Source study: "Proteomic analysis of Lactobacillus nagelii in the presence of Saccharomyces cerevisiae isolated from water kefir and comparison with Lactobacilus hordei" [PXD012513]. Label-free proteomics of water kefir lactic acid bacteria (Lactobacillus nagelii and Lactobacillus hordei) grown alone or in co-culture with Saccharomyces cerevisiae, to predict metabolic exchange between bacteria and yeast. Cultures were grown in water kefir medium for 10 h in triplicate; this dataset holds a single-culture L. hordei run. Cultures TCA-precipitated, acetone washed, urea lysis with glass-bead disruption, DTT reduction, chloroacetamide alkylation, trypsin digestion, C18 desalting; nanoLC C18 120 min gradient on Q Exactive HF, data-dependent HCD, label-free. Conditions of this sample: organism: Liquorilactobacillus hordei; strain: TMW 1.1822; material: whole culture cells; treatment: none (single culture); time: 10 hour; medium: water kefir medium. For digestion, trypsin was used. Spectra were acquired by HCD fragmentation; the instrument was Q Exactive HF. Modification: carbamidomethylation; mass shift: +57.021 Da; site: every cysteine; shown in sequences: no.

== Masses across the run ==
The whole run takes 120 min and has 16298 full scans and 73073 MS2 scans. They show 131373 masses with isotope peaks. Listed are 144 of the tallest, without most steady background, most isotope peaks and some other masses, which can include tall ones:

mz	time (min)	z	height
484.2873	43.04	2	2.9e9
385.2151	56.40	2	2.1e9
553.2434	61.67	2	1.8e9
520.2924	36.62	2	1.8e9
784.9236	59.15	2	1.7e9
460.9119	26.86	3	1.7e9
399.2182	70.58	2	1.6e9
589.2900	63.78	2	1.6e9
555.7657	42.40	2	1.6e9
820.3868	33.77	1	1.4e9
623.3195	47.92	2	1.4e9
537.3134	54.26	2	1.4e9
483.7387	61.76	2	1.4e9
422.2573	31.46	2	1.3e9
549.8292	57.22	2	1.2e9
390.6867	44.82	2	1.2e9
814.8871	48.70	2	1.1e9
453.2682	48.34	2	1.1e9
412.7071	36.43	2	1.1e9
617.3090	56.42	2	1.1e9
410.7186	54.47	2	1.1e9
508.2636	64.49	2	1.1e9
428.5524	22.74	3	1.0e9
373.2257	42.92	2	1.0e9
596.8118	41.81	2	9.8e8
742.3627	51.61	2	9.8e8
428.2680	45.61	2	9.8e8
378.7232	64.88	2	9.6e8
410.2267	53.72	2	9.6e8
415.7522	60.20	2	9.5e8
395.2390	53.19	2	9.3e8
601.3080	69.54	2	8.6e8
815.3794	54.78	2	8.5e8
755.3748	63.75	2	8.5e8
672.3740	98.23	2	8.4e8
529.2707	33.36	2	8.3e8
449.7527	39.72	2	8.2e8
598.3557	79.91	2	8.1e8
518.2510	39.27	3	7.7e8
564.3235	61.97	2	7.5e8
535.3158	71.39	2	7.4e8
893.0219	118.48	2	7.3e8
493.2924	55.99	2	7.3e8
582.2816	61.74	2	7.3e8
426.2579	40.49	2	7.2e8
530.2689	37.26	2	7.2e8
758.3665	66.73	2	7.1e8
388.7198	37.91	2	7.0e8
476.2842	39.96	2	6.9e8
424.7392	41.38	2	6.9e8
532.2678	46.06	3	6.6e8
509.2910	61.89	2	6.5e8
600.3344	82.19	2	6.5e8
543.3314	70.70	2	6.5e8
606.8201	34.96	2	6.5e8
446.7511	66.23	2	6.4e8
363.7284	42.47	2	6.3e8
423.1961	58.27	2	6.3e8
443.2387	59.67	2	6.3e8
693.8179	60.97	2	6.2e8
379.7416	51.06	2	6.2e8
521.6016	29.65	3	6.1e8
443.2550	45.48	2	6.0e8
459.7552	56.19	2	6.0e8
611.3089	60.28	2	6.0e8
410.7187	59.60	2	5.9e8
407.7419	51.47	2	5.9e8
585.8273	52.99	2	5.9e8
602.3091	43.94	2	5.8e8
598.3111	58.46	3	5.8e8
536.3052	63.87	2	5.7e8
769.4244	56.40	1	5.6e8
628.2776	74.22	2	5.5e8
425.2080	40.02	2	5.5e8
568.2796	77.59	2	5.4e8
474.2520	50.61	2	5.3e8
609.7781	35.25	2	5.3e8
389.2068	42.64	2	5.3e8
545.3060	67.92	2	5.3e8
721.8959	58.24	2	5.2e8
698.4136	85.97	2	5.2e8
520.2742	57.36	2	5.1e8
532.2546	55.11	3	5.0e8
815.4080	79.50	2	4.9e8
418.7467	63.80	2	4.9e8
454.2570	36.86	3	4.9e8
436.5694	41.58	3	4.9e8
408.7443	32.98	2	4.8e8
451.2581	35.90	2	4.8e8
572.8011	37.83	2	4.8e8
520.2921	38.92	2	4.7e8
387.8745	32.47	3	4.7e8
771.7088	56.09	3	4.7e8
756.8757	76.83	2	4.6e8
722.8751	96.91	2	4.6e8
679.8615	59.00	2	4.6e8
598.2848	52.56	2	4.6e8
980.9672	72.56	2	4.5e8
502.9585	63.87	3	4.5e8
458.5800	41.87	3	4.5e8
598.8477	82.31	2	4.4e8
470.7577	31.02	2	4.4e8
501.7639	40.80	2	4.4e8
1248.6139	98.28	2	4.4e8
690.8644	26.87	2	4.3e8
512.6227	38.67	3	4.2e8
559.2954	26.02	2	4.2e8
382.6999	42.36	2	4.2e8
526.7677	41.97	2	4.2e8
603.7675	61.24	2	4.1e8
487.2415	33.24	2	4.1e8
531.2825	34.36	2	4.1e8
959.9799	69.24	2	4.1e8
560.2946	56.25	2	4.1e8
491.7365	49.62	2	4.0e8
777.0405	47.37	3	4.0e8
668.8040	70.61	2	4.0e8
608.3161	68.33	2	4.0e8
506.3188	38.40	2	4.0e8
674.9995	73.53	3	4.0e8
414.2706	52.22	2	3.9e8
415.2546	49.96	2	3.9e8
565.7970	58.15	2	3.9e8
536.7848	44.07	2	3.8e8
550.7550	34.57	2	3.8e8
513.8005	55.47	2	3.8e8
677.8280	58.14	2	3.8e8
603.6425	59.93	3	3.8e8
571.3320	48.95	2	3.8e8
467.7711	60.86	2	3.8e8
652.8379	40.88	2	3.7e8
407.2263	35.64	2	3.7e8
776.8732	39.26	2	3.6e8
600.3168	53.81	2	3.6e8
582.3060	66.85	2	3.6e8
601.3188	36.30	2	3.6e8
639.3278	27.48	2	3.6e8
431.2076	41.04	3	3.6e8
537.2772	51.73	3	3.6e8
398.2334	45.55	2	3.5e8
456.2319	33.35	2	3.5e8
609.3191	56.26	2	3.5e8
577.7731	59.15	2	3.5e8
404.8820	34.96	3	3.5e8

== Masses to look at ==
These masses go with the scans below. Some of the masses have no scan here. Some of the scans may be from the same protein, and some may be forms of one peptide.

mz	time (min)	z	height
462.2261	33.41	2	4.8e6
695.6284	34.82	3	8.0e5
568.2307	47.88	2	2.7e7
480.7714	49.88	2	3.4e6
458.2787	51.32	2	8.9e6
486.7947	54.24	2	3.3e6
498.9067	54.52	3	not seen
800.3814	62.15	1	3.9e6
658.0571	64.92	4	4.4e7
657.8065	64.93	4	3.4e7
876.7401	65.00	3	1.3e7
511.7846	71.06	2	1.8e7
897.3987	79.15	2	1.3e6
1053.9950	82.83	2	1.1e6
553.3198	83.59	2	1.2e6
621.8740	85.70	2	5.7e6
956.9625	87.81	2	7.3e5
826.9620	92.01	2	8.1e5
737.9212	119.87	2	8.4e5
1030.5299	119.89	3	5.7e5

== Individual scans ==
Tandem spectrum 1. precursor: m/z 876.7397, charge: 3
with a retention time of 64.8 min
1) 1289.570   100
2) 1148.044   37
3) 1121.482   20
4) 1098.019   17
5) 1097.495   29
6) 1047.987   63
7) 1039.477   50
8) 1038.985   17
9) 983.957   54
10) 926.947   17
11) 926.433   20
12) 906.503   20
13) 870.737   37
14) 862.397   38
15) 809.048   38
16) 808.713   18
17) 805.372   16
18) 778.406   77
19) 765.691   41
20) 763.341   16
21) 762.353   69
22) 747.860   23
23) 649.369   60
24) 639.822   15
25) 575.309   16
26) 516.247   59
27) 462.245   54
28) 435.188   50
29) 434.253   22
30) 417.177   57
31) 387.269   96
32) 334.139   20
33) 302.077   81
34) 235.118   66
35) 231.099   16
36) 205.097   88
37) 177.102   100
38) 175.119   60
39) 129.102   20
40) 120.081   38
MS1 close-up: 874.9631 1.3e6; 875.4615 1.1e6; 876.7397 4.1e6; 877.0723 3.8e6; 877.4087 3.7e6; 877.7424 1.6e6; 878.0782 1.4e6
Top hit: GFETVQDKNDSEENEKEFDIVR (prob. 99%)
Source protein: Ribosome hibernation promoting factor (hpf, A0A3Q8C8Y2, Liquorilactobacillus hordei)
Fragment matches:
1) 1289.570   100 = none
2) 1148.044   37 = y19^2+
3) 1121.482   20 = b19^2+
4) 1098.019   17 = none
5) 1097.495   29 = none
6) 1047.987   63 = y17^2+
7) 1039.477   50 = y17-NH3^2+
8) 1038.985   17 = y17-H2O^2+
9) 983.957   54 = y16^2+
10) 926.947   17 = none
11) 926.433   20 = y15^2+
12) 906.503   20 = y7
13) 870.737   37 = precursor-H2O^3+
14) 862.397   38 = y14^2+
15) 809.048   38 = y20^3+ isotope
16) 808.713   18 = y20^3+
17) 805.372   16 = y13^2+
18) 778.406   77 = y6
19) 765.691   41 = none
20) 763.341   16 = none
21) 762.353   69 = none
22) 747.860   23 = y12^2+
23) 649.369   60 = y5
24) 639.822   15 = y10^2+
25) 575.309   16 = y9^2+
26) 516.247   59 = b5-H2O
27) 462.245   54 = none
28) 435.188   50 = b4
29) 434.253   22 = none
30) 417.177   57 = b4-H2O
31) 387.269   96 = y3
32) 334.139   20 = b3
33) 302.077   81 = none
34) 235.118   66 = none
35) 231.099   16 = int ET
36) 205.097   88 = b2
37) 177.102   100 = a2
38) 175.119   60 = y1
39) 129.102   20 = none
40) 120.081   38 = Imm-F

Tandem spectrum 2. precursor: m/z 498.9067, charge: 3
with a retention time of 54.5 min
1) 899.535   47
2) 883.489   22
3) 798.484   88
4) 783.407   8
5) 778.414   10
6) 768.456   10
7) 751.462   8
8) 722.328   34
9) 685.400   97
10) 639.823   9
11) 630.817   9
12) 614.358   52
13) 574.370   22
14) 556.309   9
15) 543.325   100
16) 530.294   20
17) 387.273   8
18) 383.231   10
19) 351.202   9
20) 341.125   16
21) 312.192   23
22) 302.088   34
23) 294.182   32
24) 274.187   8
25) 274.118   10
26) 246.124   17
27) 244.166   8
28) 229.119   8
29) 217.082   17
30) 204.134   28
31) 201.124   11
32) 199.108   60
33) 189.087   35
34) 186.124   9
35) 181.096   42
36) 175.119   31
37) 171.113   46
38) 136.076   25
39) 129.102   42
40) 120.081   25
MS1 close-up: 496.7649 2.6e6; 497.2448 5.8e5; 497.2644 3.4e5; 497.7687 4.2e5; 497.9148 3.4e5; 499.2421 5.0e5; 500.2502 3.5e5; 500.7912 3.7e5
Compared with scan 1, this peptide measures about 1133.50 Da lighter. Shared peaks include that scan's y1, y3, y6 and y10^2+.
Top hit: SEENEKEFDIVR (prob. 80%)
Source protein: Ribosome hibernation promoting factor (hpf, A0A3Q8C8Y2, Liquorilactobacillus hordei), if the peptide is right
Fragment matches:
1) 899.535   47 = none
2) 883.489   22 = none
3) 798.484   88 = none
4) 783.407   8 = none
5) 778.414   10 = y6
6) 768.456   10 = none
7) 751.462   8 = none
8) 722.328   34 = none
9) 685.400   97 = none
10) 639.823   9 = y10^2+
11) 630.817   9 = y10-H2O^2+
12) 614.358   52 = none
13) 574.370   22 = none
14) 556.309   9 = none
15) 543.325   100 = none
16) 530.294   20 = none
17) 387.273   8 = y3
18) 383.231   10 = none
19) 351.202   9 = none
20) 341.125   16 = none
21) 312.192   23 = none
22) 302.088   34 = none
23) 294.182   32 = none
24) 274.187   8 = y2
25) 274.118   10 = none
26) 246.124   17 = none
27) 244.166   8 = none
28) 229.119   8 = none
29) 217.082   17 = b2
30) 204.134   28 = none
31) 201.124   11 = none
32) 199.108   60 = none
33) 189.087   35 = a2
34) 186.124   9 = none
35) 181.096   42 = none
36) 175.119   31 = y1
37) 171.113   46 = none
38) 136.076   25 = none
39) 129.102   42 = none
40) 120.081   25 = Imm-F

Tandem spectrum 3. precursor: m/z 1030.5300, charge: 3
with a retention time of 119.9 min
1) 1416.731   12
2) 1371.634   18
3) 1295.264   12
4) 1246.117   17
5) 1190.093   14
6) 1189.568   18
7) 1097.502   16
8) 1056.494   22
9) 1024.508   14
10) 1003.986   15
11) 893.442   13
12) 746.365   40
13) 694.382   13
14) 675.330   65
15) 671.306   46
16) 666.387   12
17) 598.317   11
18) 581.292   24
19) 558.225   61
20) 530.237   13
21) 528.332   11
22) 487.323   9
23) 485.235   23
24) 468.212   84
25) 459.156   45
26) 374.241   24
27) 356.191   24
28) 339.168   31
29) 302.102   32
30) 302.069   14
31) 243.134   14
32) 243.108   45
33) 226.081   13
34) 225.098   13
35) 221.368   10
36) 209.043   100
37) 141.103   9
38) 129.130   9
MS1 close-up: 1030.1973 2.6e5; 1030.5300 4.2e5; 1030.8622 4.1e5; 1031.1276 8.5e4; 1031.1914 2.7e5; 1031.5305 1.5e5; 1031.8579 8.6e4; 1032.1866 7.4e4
Top hit: QNLELIEELSNAYGVSGFEHNVSAIVQK at M+1 (prob. 90%)
Source protein: Peptidase M42 (BSQ49_05335, A0A3Q8CC28, Liquorilactobacillus hordei)
Fragment matches:
1) 1416.731   12 = none
2) 1371.634   18 = none
3) 1295.264   12 = none
4) 1246.117   17 = y23^2+
5) 1190.093   14 = none
6) 1189.568   18 = y22^2+
7) 1097.502   16 = none
8) 1056.494   22 = none
9) 1024.508   14 = precursor-NH3^3+
10) 1003.986   15 = y19^2+
11) 893.442   13 = none
12) 746.365   40 = none
13) 694.382   13 = b6-NH3
14) 675.330   65 = none
15) 671.306   46 = none
16) 666.387   12 = none
17) 598.317   11 = b5
18) 581.292   24 = b5-NH3
19) 558.225   61 = none
20) 530.237   13 = none
21) 528.332   11 = none
22) 487.323   9 = y4
23) 485.235   23 = b4
24) 468.212   84 = b4-NH3
25) 459.156   45 = none
26) 374.241   24 = y3
27) 356.191   24 = b3
28) 339.168   31 = b3-NH3
29) 302.102   32 = none
30) 302.069   14 = none
31) 243.134   14 = none
32) 243.108   45 = b2
33) 226.081   13 = b2-NH3
34) 225.098   13 = b2-H2O
35) 221.368   10 = none
36) 209.043   100 = none
37) 141.103   9 = none
38) 129.130   9 = none

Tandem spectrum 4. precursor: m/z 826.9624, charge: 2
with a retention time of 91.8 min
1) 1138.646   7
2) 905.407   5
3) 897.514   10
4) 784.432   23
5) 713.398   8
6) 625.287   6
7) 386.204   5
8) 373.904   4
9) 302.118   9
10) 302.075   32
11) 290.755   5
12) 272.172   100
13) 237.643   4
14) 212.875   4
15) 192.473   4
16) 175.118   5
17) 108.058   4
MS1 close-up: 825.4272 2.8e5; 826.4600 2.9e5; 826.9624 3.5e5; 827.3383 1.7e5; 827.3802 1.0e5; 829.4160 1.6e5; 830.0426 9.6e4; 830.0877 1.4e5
Top hit: GLNTQQIIAGVGLDPR at M+1 (prob. 90%)
Source protein: UDP-glucose 6-dehydrogenase (BSQ49_04655, A0A3Q8CBX4, Liquorilactobacillus hordei)
Fragment matches:
1) 1138.646   7 = y11
2) 905.407   5 = none
3) 897.514   10 = y9
4) 784.432   23 = y8
5) 713.398   8 = y7
6) 625.287   6 = b6-NH3
7) 386.204   5 = b4
8) 373.904   4 = none
9) 302.118   9 = none
10) 302.075   32 = none
11) 290.755   5 = none
12) 272.172   100 = y2
13) 237.643   4 = none
14) 212.875   4 = none
15) 192.473   4 = none
16) 175.118   5 = y1
17) 108.058   4 = none

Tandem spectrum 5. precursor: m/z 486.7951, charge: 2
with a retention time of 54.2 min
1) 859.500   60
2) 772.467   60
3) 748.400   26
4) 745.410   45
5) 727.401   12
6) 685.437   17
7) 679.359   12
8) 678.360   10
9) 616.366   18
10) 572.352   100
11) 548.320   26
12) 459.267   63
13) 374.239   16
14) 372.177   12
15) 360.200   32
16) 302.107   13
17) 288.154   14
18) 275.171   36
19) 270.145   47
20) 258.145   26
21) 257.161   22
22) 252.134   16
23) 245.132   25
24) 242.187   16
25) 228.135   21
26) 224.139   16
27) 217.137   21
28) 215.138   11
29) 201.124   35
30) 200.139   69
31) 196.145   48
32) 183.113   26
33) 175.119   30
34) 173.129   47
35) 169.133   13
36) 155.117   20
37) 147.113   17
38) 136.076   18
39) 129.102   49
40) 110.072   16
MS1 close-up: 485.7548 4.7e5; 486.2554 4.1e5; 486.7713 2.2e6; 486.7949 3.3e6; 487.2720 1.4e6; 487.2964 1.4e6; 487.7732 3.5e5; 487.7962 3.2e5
Top hit: ISSIIVANR (prob. 99%)
Source protein: UDP-glucose 6-dehydrogenase (BSQ49_04655, A0A3Q8CBX4, Liquorilactobacillus hordei)
Fragment matches:
1) 859.500   60 = y8
2) 772.467   60 = y7
3) 748.400   26 = none
4) 745.410   45 = none
5) 727.401   12 = none
6) 685.437   17 = y6
7) 679.359   12 = none
8) 678.360   10 = none
9) 616.366   18 = none
10) 572.352   100 = y5
11) 548.320   26 = none
12) 459.267   63 = y4
13) 374.239   16 = none
14) 372.177   12 = none
15) 360.200   32 = y3
16) 302.107   13 = none
17) 288.154   14 = b3
18) 275.171   36 = none
19) 270.145   47 = b3-H2O
20) 258.145   26 = none
21) 257.161   22 = none
22) 252.134   16 = none
23) 245.132   25 = none
24) 242.187   16 = none
25) 228.135   21 = none
26) 224.139   16 = none
27) 217.137   21 = none
28) 215.138   11 = none
29) 201.124   35 = b2
30) 200.139   69 = none
31) 196.145   48 = none
32) 183.113   26 = b2-H2O
33) 175.119   30 = y1
34) 173.129   47 = a2
35) 169.133   13 = none
36) 155.117   20 = none
37) 147.113   17 = none
38) 136.076   18 = none
39) 129.102   49 = none
40) 110.072   16 = none

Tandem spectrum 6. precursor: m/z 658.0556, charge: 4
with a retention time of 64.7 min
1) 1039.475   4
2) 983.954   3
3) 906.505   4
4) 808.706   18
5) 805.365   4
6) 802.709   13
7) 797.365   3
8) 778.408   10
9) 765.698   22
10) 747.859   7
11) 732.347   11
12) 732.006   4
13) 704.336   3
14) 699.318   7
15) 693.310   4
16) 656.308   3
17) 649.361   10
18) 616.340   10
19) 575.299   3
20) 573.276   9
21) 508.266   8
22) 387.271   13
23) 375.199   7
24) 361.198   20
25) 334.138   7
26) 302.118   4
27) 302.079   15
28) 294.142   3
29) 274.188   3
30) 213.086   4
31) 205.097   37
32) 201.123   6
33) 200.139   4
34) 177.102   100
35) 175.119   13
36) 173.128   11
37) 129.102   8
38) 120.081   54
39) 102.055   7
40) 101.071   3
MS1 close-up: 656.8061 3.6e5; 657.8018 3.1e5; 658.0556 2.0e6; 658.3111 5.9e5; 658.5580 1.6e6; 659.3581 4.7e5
Top hit: GFETVQDKNDSEENEKEFDIVR at M+1 (prob. 95%)
Source protein: Ribosome hibernation promoting factor (hpf, A0A3Q8C8Y2, Liquorilactobacillus hordei)
Fragment matches:
1) 1039.475   4 = y17-NH3^2+
2) 983.954   3 = y16^2+
3) 906.505   4 = y7
4) 808.706   18 = y20^3+
5) 805.365   4 = y13^2+
6) 802.709   13 = none
7) 797.365   3 = none
8) 778.408   10 = y6
9) 765.698   22 = y19^3+
10) 747.859   7 = y12^2+
11) 732.347   11 = y18^3+ isotope
12) 732.006   4 = y18^3+
13) 704.336   3 = y11^2+
14) 699.318   7 = none
15) 693.310   4 = none
16) 656.308   3 = y16^3+
17) 649.361   10 = y5
18) 616.340   10 = none
19) 575.299   3 = y9^2+
20) 573.276   9 = none
21) 508.266   8 = none
22) 387.271   13 = y3
23) 375.199   7 = none
24) 361.198   20 = none
25) 334.138   7 = b3
26) 302.118   4 = none
27) 302.079   15 = none
28) 294.142   3 = none
29) 274.188   3 = y2
30) 213.086   4 = none
31) 205.097   37 = b2
32) 201.123   6 = int TV
33) 200.139   4 = none
34) 177.102   100 = a2
35) 175.119   13 = y1
36) 173.128   11 = int TV-CO
37) 129.102   8 = none
38) 120.081   54 = Imm-F
39) 102.055   7 = Imm-E
40) 101.071   3 = Imm-Q

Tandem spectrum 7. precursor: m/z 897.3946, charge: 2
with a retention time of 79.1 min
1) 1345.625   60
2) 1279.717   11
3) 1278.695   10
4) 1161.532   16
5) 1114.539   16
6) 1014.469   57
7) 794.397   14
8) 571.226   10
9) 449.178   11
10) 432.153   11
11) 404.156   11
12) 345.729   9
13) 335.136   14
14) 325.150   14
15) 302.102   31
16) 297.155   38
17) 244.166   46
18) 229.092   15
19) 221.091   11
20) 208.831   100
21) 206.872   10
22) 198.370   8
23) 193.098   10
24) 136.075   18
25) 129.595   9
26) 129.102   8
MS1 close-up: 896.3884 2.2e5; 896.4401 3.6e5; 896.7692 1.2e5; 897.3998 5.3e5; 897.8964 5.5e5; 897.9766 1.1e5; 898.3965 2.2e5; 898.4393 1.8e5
Top hit: GYNNPSFGYGGYCLPK (prob. 90%)
Source protein: UDP-glucose 6-dehydrogenase (BSQ49_04655, A0A3Q8CBX4, Liquorilactobacillus hordei)
Fragment matches:
1) 1345.625   60 = y12
2) 1279.717   11 = none
3) 1278.695   10 = none
4) 1161.532   16 = y10
5) 1114.539   16 = none
6) 1014.469   57 = y9
7) 794.397   14 = y7
8) 571.226   10 = none
9) 449.178   11 = b4
10) 432.153   11 = b4-NH3
11) 404.156   11 = none
12) 345.729   9 = none
13) 335.136   14 = b3
14) 325.150   14 = none
15) 302.102   31 = none
16) 297.155   38 = none
17) 244.166   46 = y2
18) 229.092   15 = int NN
19) 221.091   11 = b2
20) 208.831   100 = none
21) 206.872   10 = none
22) 198.370   8 = none
23) 193.098   10 = a2
24) 136.075   18 = Imm-Y
25) 129.595   9 = none
26) 129.102   8 = y1-H2O

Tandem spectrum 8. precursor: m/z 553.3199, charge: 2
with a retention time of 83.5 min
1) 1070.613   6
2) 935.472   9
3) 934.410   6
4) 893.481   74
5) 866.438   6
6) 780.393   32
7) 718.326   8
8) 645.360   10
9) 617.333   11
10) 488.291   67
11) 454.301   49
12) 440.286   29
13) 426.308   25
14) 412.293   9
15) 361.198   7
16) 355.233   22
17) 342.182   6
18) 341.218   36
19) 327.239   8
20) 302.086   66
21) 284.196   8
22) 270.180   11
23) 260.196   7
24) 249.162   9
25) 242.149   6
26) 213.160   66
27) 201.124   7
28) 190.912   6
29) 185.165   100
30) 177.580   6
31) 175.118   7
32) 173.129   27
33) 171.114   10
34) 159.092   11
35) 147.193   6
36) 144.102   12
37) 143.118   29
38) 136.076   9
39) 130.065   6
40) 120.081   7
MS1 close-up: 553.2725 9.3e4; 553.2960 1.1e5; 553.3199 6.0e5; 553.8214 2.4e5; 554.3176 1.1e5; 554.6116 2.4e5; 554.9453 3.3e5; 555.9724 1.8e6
Top hit: IVIYEPMLK (prob. 99%)
Source protein: UDP-glucose 6-dehydrogenase (BSQ49_04655, A0A3Q8CBX4, Liquorilactobacillus hordei)
Fragment matches:
1) 1070.613   6 = none
2) 935.472   9 = none
3) 934.410   6 = none
4) 893.481   74 = y7
5) 866.438   6 = none
6) 780.393   32 = y6
7) 718.326   8 = none
8) 645.360   10 = none
9) 617.333   11 = y5
10) 488.291   67 = y4
11) 454.301   49 = none
12) 440.286   29 = none
13) 426.308   25 = none
14) 412.293   9 = none
15) 361.198   7 = none
16) 355.233   22 = none
17) 342.182   6 = int PML
18) 341.218   36 = none
19) 327.239   8 = none
20) 302.086   66 = none
21) 284.196   8 = none
22) 270.180   11 = none
23) 260.196   7 = y2
24) 249.162   9 = none
25) 242.149   6 = none
26) 213.160   66 = b2
27) 201.124   7 = none
28) 190.912   6 = none
29) 185.165   100 = a2
30) 177.580   6 = none
31) 175.118   7 = none
32) 173.129   27 = none
33) 171.114   10 = none
34) 159.092   11 = none
35) 147.193   6 = none
36) 144.102   12 = none
37) 143.118   29 = none
38) 136.076   9 = Imm-Y
39) 130.065   6 = none
40) 120.081   7 = none

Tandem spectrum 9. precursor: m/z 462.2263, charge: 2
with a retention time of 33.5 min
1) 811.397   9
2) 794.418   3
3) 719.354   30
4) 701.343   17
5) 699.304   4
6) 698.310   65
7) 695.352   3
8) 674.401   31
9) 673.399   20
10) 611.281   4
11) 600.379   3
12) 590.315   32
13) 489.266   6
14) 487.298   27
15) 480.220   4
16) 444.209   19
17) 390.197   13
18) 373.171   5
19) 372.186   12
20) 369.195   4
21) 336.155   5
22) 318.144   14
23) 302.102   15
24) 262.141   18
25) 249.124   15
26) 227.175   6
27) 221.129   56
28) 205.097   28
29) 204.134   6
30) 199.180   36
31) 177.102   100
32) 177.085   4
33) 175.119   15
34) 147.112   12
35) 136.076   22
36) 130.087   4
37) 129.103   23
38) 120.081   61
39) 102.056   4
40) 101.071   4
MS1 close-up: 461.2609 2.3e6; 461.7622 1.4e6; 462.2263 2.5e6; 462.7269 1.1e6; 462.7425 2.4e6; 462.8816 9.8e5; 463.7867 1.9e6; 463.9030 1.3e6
Top hit: GFETVQDK (prob. 99%)
Source protein: Ribosome hibernation promoting factor (hpf, A0A3Q8C8Y2, Liquorilactobacillus hordei)
Fragment matches:
1) 811.397   9 = none
2) 794.418   3 = none
3) 719.354   30 = y6
4) 701.343   17 = y6-H2O
5) 699.304   4 = none
6) 698.310   65 = none
7) 695.352   3 = none
8) 674.401   31 = none
9) 673.399   20 = none
10) 611.281   4 = none
11) 600.379   3 = none
12) 590.315   32 = y5
13) 489.266   6 = y4
14) 487.298   27 = none
15) 480.220   4 = none
16) 444.209   19 = int TVQD
17) 390.197   13 = y3
18) 373.171   5 = y3-NH3
19) 372.186   12 = y3-H2O
20) 369.195   4 = none
21) 336.155   5 = none
22) 318.144   14 = none
23) 302.102   15 = none
24) 262.141   18 = y2
25) 249.124   15 = none
26) 227.175   6 = none
27) 221.129   56 = none
28) 205.097   28 = b2
29) 204.134   6 = none
30) 199.180   36 = none
31) 177.102   100 = a2
32) 177.085   4 = none
33) 175.119   15 = none
34) 147.112   12 = y1
35) 136.076   22 = none
36) 130.087   4 = y1-NH3
37) 129.103   23 = y1-H2O
38) 120.081   61 = Imm-F
39) 102.056   4 = Imm-E
40) 101.071   4 = Imm-Q

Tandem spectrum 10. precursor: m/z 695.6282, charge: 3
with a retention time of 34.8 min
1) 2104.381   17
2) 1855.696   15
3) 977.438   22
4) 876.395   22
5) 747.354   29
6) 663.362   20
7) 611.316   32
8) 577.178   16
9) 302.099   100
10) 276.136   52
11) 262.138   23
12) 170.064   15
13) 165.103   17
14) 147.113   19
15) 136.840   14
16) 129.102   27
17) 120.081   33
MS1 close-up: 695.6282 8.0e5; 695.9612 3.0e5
Top hit: none found

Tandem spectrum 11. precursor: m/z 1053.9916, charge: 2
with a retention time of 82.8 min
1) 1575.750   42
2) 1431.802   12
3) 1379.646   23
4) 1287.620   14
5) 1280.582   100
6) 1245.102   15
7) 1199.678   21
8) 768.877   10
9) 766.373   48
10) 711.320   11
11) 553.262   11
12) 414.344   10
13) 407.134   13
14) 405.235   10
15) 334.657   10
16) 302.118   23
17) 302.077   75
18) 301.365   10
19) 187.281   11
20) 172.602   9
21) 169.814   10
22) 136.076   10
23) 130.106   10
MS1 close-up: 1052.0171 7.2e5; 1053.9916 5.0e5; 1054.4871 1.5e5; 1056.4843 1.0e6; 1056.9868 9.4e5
Top hit: VNTGCPVVPDVTWEYNEK (prob. 60%)
Source protein: Peptidase M42 (BSQ49_05335, A0A3Q8CC28, Liquorilactobacillus hordei), if the peptide is right
Fragment matches:
1) 1575.750   42 = y13
2) 1431.802   12 = none
3) 1379.646   23 = y11
4) 1287.620   14 = none
5) 1280.582   100 = y10
6) 1245.102   15 = none
7) 1199.678   21 = none
8) 768.877   10 = none
9) 766.373   48 = none
10) 711.320   11 = b7-NH3
11) 553.262   11 = y4
12) 414.344   10 = none
13) 407.134   13 = none
14) 405.235   10 = none
15) 334.657   10 = none
16) 302.118   23 = none
17) 302.077   75 = none
18) 301.365   10 = none
19) 187.281   11 = none
20) 172.602   9 = none
21) 169.814   10 = none
22) 136.076   10 = Imm-Y
23) 130.106   10 = none

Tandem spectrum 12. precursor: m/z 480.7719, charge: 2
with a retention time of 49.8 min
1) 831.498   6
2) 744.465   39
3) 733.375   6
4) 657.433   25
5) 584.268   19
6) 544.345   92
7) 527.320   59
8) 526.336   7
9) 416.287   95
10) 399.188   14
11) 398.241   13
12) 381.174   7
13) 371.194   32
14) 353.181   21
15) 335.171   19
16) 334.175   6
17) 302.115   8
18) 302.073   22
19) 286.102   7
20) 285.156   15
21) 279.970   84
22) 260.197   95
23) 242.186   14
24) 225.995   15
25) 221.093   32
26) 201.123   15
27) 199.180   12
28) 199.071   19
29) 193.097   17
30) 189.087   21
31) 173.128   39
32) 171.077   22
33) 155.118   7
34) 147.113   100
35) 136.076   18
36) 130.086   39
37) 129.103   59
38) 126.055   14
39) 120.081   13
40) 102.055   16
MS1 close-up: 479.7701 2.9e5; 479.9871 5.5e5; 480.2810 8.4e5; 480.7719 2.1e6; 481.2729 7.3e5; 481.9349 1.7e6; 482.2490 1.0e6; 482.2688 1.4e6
Top hit: ESSIQGVIK (prob. 99%)
Source protein: UDP-glucose 6-dehydrogenase (BSQ49_04655, A0A3Q8CBX4, Liquorilactobacillus hordei)
Fragment matches:
1) 831.498   6 = y8
2) 744.465   39 = y7
3) 733.375   6 = none
4) 657.433   25 = y6
5) 584.268   19 = b6-H2O
6) 544.345   92 = y5
7) 527.320   59 = y5-NH3
8) 526.336   7 = none
9) 416.287   95 = y4
10) 399.188   14 = b4-H2O
11) 398.241   13 = int IQGV
12) 381.174   7 = none
13) 371.194   32 = none
14) 353.181   21 = none
15) 335.171   19 = none
16) 334.175   6 = none
17) 302.115   8 = none
18) 302.073   22 = none
19) 286.102   7 = b3-H2O
20) 285.156   15 = int QGV
21) 279.970   84 = none
22) 260.197   95 = y2
23) 242.186   14 = y2-H2O
24) 225.995   15 = none
25) 221.093   32 = none
26) 201.123   15 = int SI
27) 199.180   12 = none
28) 199.071   19 = b2-H2O
29) 193.097   17 = none
30) 189.087   21 = a2
31) 173.128   39 = int SI-CO
32) 171.077   22 = none
33) 155.118   7 = none
34) 147.113   100 = y1
35) 136.076   18 = none
36) 130.086   39 = y1-NH3
37) 129.103   59 = y1-H2O
38) 126.055   14 = none
39) 120.081   13 = none
40) 102.055   16 = a1

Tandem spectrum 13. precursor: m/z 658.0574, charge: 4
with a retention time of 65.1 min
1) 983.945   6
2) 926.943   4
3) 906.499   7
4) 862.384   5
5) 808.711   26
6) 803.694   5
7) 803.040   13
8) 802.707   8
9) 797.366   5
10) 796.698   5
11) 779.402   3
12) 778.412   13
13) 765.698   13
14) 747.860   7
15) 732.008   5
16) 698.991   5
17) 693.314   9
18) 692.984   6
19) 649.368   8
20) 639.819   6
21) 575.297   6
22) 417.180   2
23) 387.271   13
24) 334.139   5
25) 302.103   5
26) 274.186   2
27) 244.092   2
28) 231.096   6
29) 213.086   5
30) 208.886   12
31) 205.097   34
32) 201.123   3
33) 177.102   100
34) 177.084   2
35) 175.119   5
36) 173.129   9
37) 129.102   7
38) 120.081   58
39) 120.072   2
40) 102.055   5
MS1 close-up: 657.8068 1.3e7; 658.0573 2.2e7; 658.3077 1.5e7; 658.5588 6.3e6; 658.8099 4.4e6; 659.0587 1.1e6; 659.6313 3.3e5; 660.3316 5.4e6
Top hit: GFETVQDKNDSEENEKEFDIVR at M+1 (prob. 98%)
Source protein: Ribosome hibernation promoting factor (hpf, A0A3Q8C8Y2, Liquorilactobacillus hordei)
Fragment matches:
1) 983.945   6 = y16^2+
2) 926.943   4 = none
3) 906.499   7 = y7
4) 862.384   5 = y14^2+
5) 808.711   26 = y20^3+
6) 803.694   5 = none
7) 803.040   13 = none
8) 802.707   8 = none
9) 797.366   5 = none
10) 796.698   5 = none
11) 779.402   3 = none
12) 778.412   13 = y6
13) 765.698   13 = y19^3+
14) 747.860   7 = y12^2+
15) 732.008   5 = y18^3+
16) 698.991   5 = y17^3+
17) 693.314   9 = none
18) 692.984   6 = none
19) 649.368   8 = y5
20) 639.819   6 = y10^2+
21) 575.297   6 = y9^2+
22) 417.180   2 = b4-H2O
23) 387.271   13 = y3
24) 334.139   5 = b3
25) 302.103   5 = none
26) 274.186   2 = y2
27) 244.092   2 = int QD
28) 231.096   6 = int ET
29) 213.086   5 = int ET-H2O
30) 208.886   12 = none
31) 205.097   34 = b2
32) 201.123   3 = int TV
33) 177.102   100 = a2
34) 177.084   2 = none
35) 175.119   5 = y1
36) 173.129   9 = int TV-CO
37) 129.102   7 = none
38) 120.081   58 = Imm-F
39) 120.072   2 = none
40) 102.055   5 = Imm-E

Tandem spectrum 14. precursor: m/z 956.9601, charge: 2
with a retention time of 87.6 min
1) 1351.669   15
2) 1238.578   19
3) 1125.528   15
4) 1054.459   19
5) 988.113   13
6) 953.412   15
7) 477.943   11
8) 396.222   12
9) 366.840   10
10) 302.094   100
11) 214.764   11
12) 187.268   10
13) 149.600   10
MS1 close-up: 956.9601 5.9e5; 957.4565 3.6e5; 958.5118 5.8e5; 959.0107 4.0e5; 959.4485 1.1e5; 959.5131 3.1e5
Top hit: EADFVIIATPTNYDSEK (prob. 90%)
Source protein: UDP-glucose 6-dehydrogenase (BSQ49_04655, A0A3Q8CBX4, Liquorilactobacillus hordei)
Fragment matches:
1) 1351.669   15 = y12
2) 1238.578   19 = y11
3) 1125.528   15 = none
4) 1054.459   19 = y9
5) 988.113   13 = none
6) 953.412   15 = y8
7) 477.943   11 = none
8) 396.222   12 = none
9) 366.840   10 = none
10) 302.094   100 = none
11) 214.764   11 = none
12) 187.268   10 = none
13) 149.600   10 = none

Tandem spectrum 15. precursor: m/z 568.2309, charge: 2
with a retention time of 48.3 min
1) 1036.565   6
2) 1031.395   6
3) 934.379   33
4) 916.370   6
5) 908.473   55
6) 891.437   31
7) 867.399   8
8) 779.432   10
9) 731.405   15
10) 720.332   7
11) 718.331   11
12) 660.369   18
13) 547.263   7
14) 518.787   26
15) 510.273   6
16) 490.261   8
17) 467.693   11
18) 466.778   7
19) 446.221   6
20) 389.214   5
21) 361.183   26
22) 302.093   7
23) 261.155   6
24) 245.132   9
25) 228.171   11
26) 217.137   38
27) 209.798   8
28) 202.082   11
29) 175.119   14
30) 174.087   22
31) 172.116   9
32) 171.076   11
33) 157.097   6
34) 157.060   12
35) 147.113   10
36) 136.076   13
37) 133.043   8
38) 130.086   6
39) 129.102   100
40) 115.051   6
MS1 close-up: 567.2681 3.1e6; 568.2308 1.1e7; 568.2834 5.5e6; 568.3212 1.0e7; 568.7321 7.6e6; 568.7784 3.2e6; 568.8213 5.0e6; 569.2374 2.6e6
Top hit: unidentified

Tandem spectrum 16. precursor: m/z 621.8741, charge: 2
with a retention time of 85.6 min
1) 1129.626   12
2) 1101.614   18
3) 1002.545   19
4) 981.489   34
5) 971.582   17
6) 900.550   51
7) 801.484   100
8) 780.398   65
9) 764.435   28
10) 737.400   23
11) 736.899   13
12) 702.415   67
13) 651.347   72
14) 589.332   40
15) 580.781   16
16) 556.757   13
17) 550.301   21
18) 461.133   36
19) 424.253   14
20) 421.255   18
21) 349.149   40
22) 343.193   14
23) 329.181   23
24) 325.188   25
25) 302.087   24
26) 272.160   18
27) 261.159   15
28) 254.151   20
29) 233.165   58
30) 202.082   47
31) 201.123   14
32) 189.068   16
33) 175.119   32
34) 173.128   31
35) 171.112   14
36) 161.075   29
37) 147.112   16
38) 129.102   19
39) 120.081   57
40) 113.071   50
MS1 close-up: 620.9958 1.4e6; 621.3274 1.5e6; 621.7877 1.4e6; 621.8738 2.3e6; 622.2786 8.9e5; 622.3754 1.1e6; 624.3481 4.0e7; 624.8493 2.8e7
Top hit: IGTAVVLTAIER (prob. 99%)
Source protein: Peptidase M42 (BSQ49_05335, A0A3Q8CC28, Liquorilactobacillus hordei)
Fragment matches:
1) 1129.626   12 = none
2) 1101.614   18 = none
3) 1002.545   19 = none
4) 981.489   34 = none
5) 971.582   17 = y9
6) 900.550   51 = y8
7) 801.484   100 = y7
8) 780.398   65 = none
9) 764.435   28 = none
10) 737.400   23 = none
11) 736.899   13 = none
12) 702.415   67 = y6
13) 651.347   72 = none
14) 589.332   40 = y5
15) 580.781   16 = none
16) 556.757   13 = none
17) 550.301   21 = none
18) 461.133   36 = none
19) 424.253   14 = b5-H2O
20) 421.255   18 = none
21) 349.149   40 = none
22) 343.193   14 = b4
23) 329.181   23 = int GTAV
24) 325.188   25 = b4-H2O
25) 302.087   24 = none
26) 272.160   18 = b3
27) 261.159   15 = none
28) 254.151   20 = b3-H2O
29) 233.165   58 = none
30) 202.082   47 = none
31) 201.123   14 = none
32) 189.068   16 = none
33) 175.119   32 = y1
34) 173.128   31 = none
35) 171.112   14 = b2
36) 161.075   29 = none
37) 147.112   16 = none
38) 129.102   19 = none
39) 120.081   57 = none
40) 113.071   50 = none

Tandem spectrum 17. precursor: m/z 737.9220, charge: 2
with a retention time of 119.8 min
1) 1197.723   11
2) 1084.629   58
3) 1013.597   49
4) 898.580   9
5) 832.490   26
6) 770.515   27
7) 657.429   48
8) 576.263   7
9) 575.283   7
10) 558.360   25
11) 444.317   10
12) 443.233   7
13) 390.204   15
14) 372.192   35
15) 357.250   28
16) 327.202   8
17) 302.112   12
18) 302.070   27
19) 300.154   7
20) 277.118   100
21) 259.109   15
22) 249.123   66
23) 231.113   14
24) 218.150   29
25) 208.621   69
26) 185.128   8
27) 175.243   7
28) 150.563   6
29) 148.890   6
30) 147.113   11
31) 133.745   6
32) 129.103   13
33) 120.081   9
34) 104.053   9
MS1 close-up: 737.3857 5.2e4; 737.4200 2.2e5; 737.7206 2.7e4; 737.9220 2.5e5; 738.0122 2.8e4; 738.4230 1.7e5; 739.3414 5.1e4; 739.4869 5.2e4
Top hit: EFIADQIVNLIAK at M+1 (prob. 99%)
Source protein: UDP-glucose 6-dehydrogenase (BSQ49_04655, A0A3Q8CBX4, Liquorilactobacillus hordei)
Fragment matches:
1) 1197.723   11 = y11
2) 1084.629   58 = y10
3) 1013.597   49 = y9
4) 898.580   9 = y8
5) 832.490   26 = none
6) 770.515   27 = y7
7) 657.429   48 = y6
8) 576.263   7 = b5
9) 575.283   7 = none
10) 558.360   25 = y5
11) 444.317   10 = y4
12) 443.233   7 = b4-H2O
13) 390.204   15 = b3
14) 372.192   35 = b3-H2O
15) 357.250   28 = none
16) 327.202   8 = int IVN
17) 302.112   12 = none
18) 302.070   27 = none
19) 300.154   7 = int IAD
20) 277.118   100 = b2
21) 259.109   15 = b2-H2O
22) 249.123   66 = a2
23) 231.113   14 = none
24) 218.150   29 = y2
25) 208.621   69 = none
26) 185.128   8 = int IA
27) 175.243   7 = none
28) 150.563   6 = none
29) 148.890   6 = none
30) 147.113   11 = y1
31) 133.745   6 = none
32) 129.103   13 = y1-H2O
33) 120.081   9 = Imm-F
34) 104.053   9 = none

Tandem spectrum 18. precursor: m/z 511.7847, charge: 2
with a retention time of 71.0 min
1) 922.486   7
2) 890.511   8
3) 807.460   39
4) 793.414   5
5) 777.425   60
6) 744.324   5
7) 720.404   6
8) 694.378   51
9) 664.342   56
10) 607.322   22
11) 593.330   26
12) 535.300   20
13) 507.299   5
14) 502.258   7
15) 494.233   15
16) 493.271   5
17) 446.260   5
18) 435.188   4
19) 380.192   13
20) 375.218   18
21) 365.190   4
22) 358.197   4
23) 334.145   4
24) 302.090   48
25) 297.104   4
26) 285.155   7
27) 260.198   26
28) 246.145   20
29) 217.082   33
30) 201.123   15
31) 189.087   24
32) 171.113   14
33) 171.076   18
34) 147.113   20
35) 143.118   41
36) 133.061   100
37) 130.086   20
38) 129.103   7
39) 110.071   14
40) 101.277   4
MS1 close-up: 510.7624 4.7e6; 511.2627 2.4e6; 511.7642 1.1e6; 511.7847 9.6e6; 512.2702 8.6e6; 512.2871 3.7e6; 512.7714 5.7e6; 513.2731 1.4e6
Top hit: AVNLHEIIN (prob. 99%)
Source protein: QueT transporter family protein (BSQ49_09020, A0A3Q8CCT4, Liquorilactobacillus hordei)
Fragment matches:
1) 922.486   7 = none
2) 890.511   8 = b8
3) 807.460   39 = none
4) 793.414   5 = none
5) 777.425   60 = b7
6) 744.324   5 = none
7) 720.404   6 = y6-H2O
8) 694.378   51 = none
9) 664.342   56 = b6
10) 607.322   22 = y5-H2O
11) 593.330   26 = none
12) 535.300   20 = b5
13) 507.299   5 = none
14) 502.258   7 = none
15) 494.233   15 = int NLHE
16) 493.271   5 = none
17) 446.260   5 = none
18) 435.188   4 = none
19) 380.192   13 = int LHE
20) 375.218   18 = none
21) 365.190   4 = int NLH
22) 358.197   4 = none
23) 334.145   4 = none
24) 302.090   48 = none
25) 297.104   4 = none
26) 285.155   7 = b3
27) 260.198   26 = none
28) 246.145   20 = y2
29) 217.082   33 = none
30) 201.123   15 = none
31) 189.087   24 = none
32) 171.113   14 = b2
33) 171.076   18 = none
34) 147.113   20 = none
35) 143.118   41 = a2
36) 133.061   100 = y1
37) 130.086   20 = none
38) 129.103   7 = none
39) 110.071   14 = Imm-H
40) 101.277   4 = none
Probable co-eluting peptide: TDITFGEIK, 2+, precursor 512.27. Ions: 147.113 y1 | 217.082 b2 | 260.198 y2 | 446.260 y4 | 593.330 y5 | 694.378 y6 | 807.460 y7 | 922.486 y8

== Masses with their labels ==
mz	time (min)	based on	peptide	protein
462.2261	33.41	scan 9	GFETVQDK	hpf
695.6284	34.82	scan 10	unknown	-
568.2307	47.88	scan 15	unknown	-
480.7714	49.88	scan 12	ESSIQGVIK	UDP-glucose 6-dehydrogenase (A0A3Q8CBX4)
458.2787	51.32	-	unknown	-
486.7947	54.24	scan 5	ISSIIVANR	UDP-glucose 6-dehydrogenase (A0A3Q8CBX4)
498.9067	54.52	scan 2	SEENEKEFDIVR (uncertain)	hpf, if the peptide is right
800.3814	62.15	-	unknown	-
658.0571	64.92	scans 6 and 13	GFETVQDKNDSEENEKEFDIVR at M+1	hpf
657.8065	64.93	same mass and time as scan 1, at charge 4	GFETVQDKNDSEENEKEFDIVR	hpf
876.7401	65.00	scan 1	GFETVQDKNDSEENEKEFDIVR	hpf
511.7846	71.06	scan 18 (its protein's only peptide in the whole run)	AVNLHEIIN	QueT transporter family protein (A0A3Q8CCT4) (rests on one peptide)
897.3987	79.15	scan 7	GYNNPSFGYGGYCLPK	UDP-glucose 6-dehydrogenase (A0A3Q8CBX4)
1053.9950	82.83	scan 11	VNTGCPVVPDVTWEYNEK (uncertain)	Peptidase M42 (A0A3Q8CC28), if the peptide is right
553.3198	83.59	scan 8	IVIYEPMLK	UDP-glucose 6-dehydrogenase (A0A3Q8CBX4)
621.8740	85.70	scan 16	IGTAVVLTAIER	Peptidase M42 (A0A3Q8CC28)
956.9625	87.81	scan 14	EADFVIIATPTNYDSEK	UDP-glucose 6-dehydrogenase (A0A3Q8CBX4)
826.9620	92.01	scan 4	GLNTQQIIAGVGLDPR at M+1	UDP-glucose 6-dehydrogenase (A0A3Q8CBX4)
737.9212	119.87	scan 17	EFIADQIVNLIAK at M+1	UDP-glucose 6-dehydrogenase (A0A3Q8CBX4)
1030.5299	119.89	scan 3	QNLELIEELSNAYGVSGFEHNVSAIVQK at M+1	Peptidase M42 (A0A3Q8CC28)

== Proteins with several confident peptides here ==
- Scans 1, 6, 9 and 13: 2 peptides of Ribosome hibernation promoting factor (hpf, A0A3Q8C8Y2, Liquorilactobacillus hordei). These scans cover residues 104-125 of its 180 residues. Scan 2 may belong here too.
- Scans 3 and 16: 2 peptides of Peptidase M42 (BSQ49_05335, A0A3Q8CC28, Liquorilactobacillus hordei). These scans cover residues 5-32 and 185-196 of its 358 residues. Scan 11 may belong here too.
- Scans 4, 5, 7, 8, 12, 14 and 17: 7 peptides of UDP-glucose 6-dehydrogenase (BSQ49_04655, A0A3Q8CBX4, Liquorilactobacillus hordei). These scans cover residues 79-95, 234-249, 253-268, 297-309, 335-343, 354-362 and 382-390 of its 411 residues.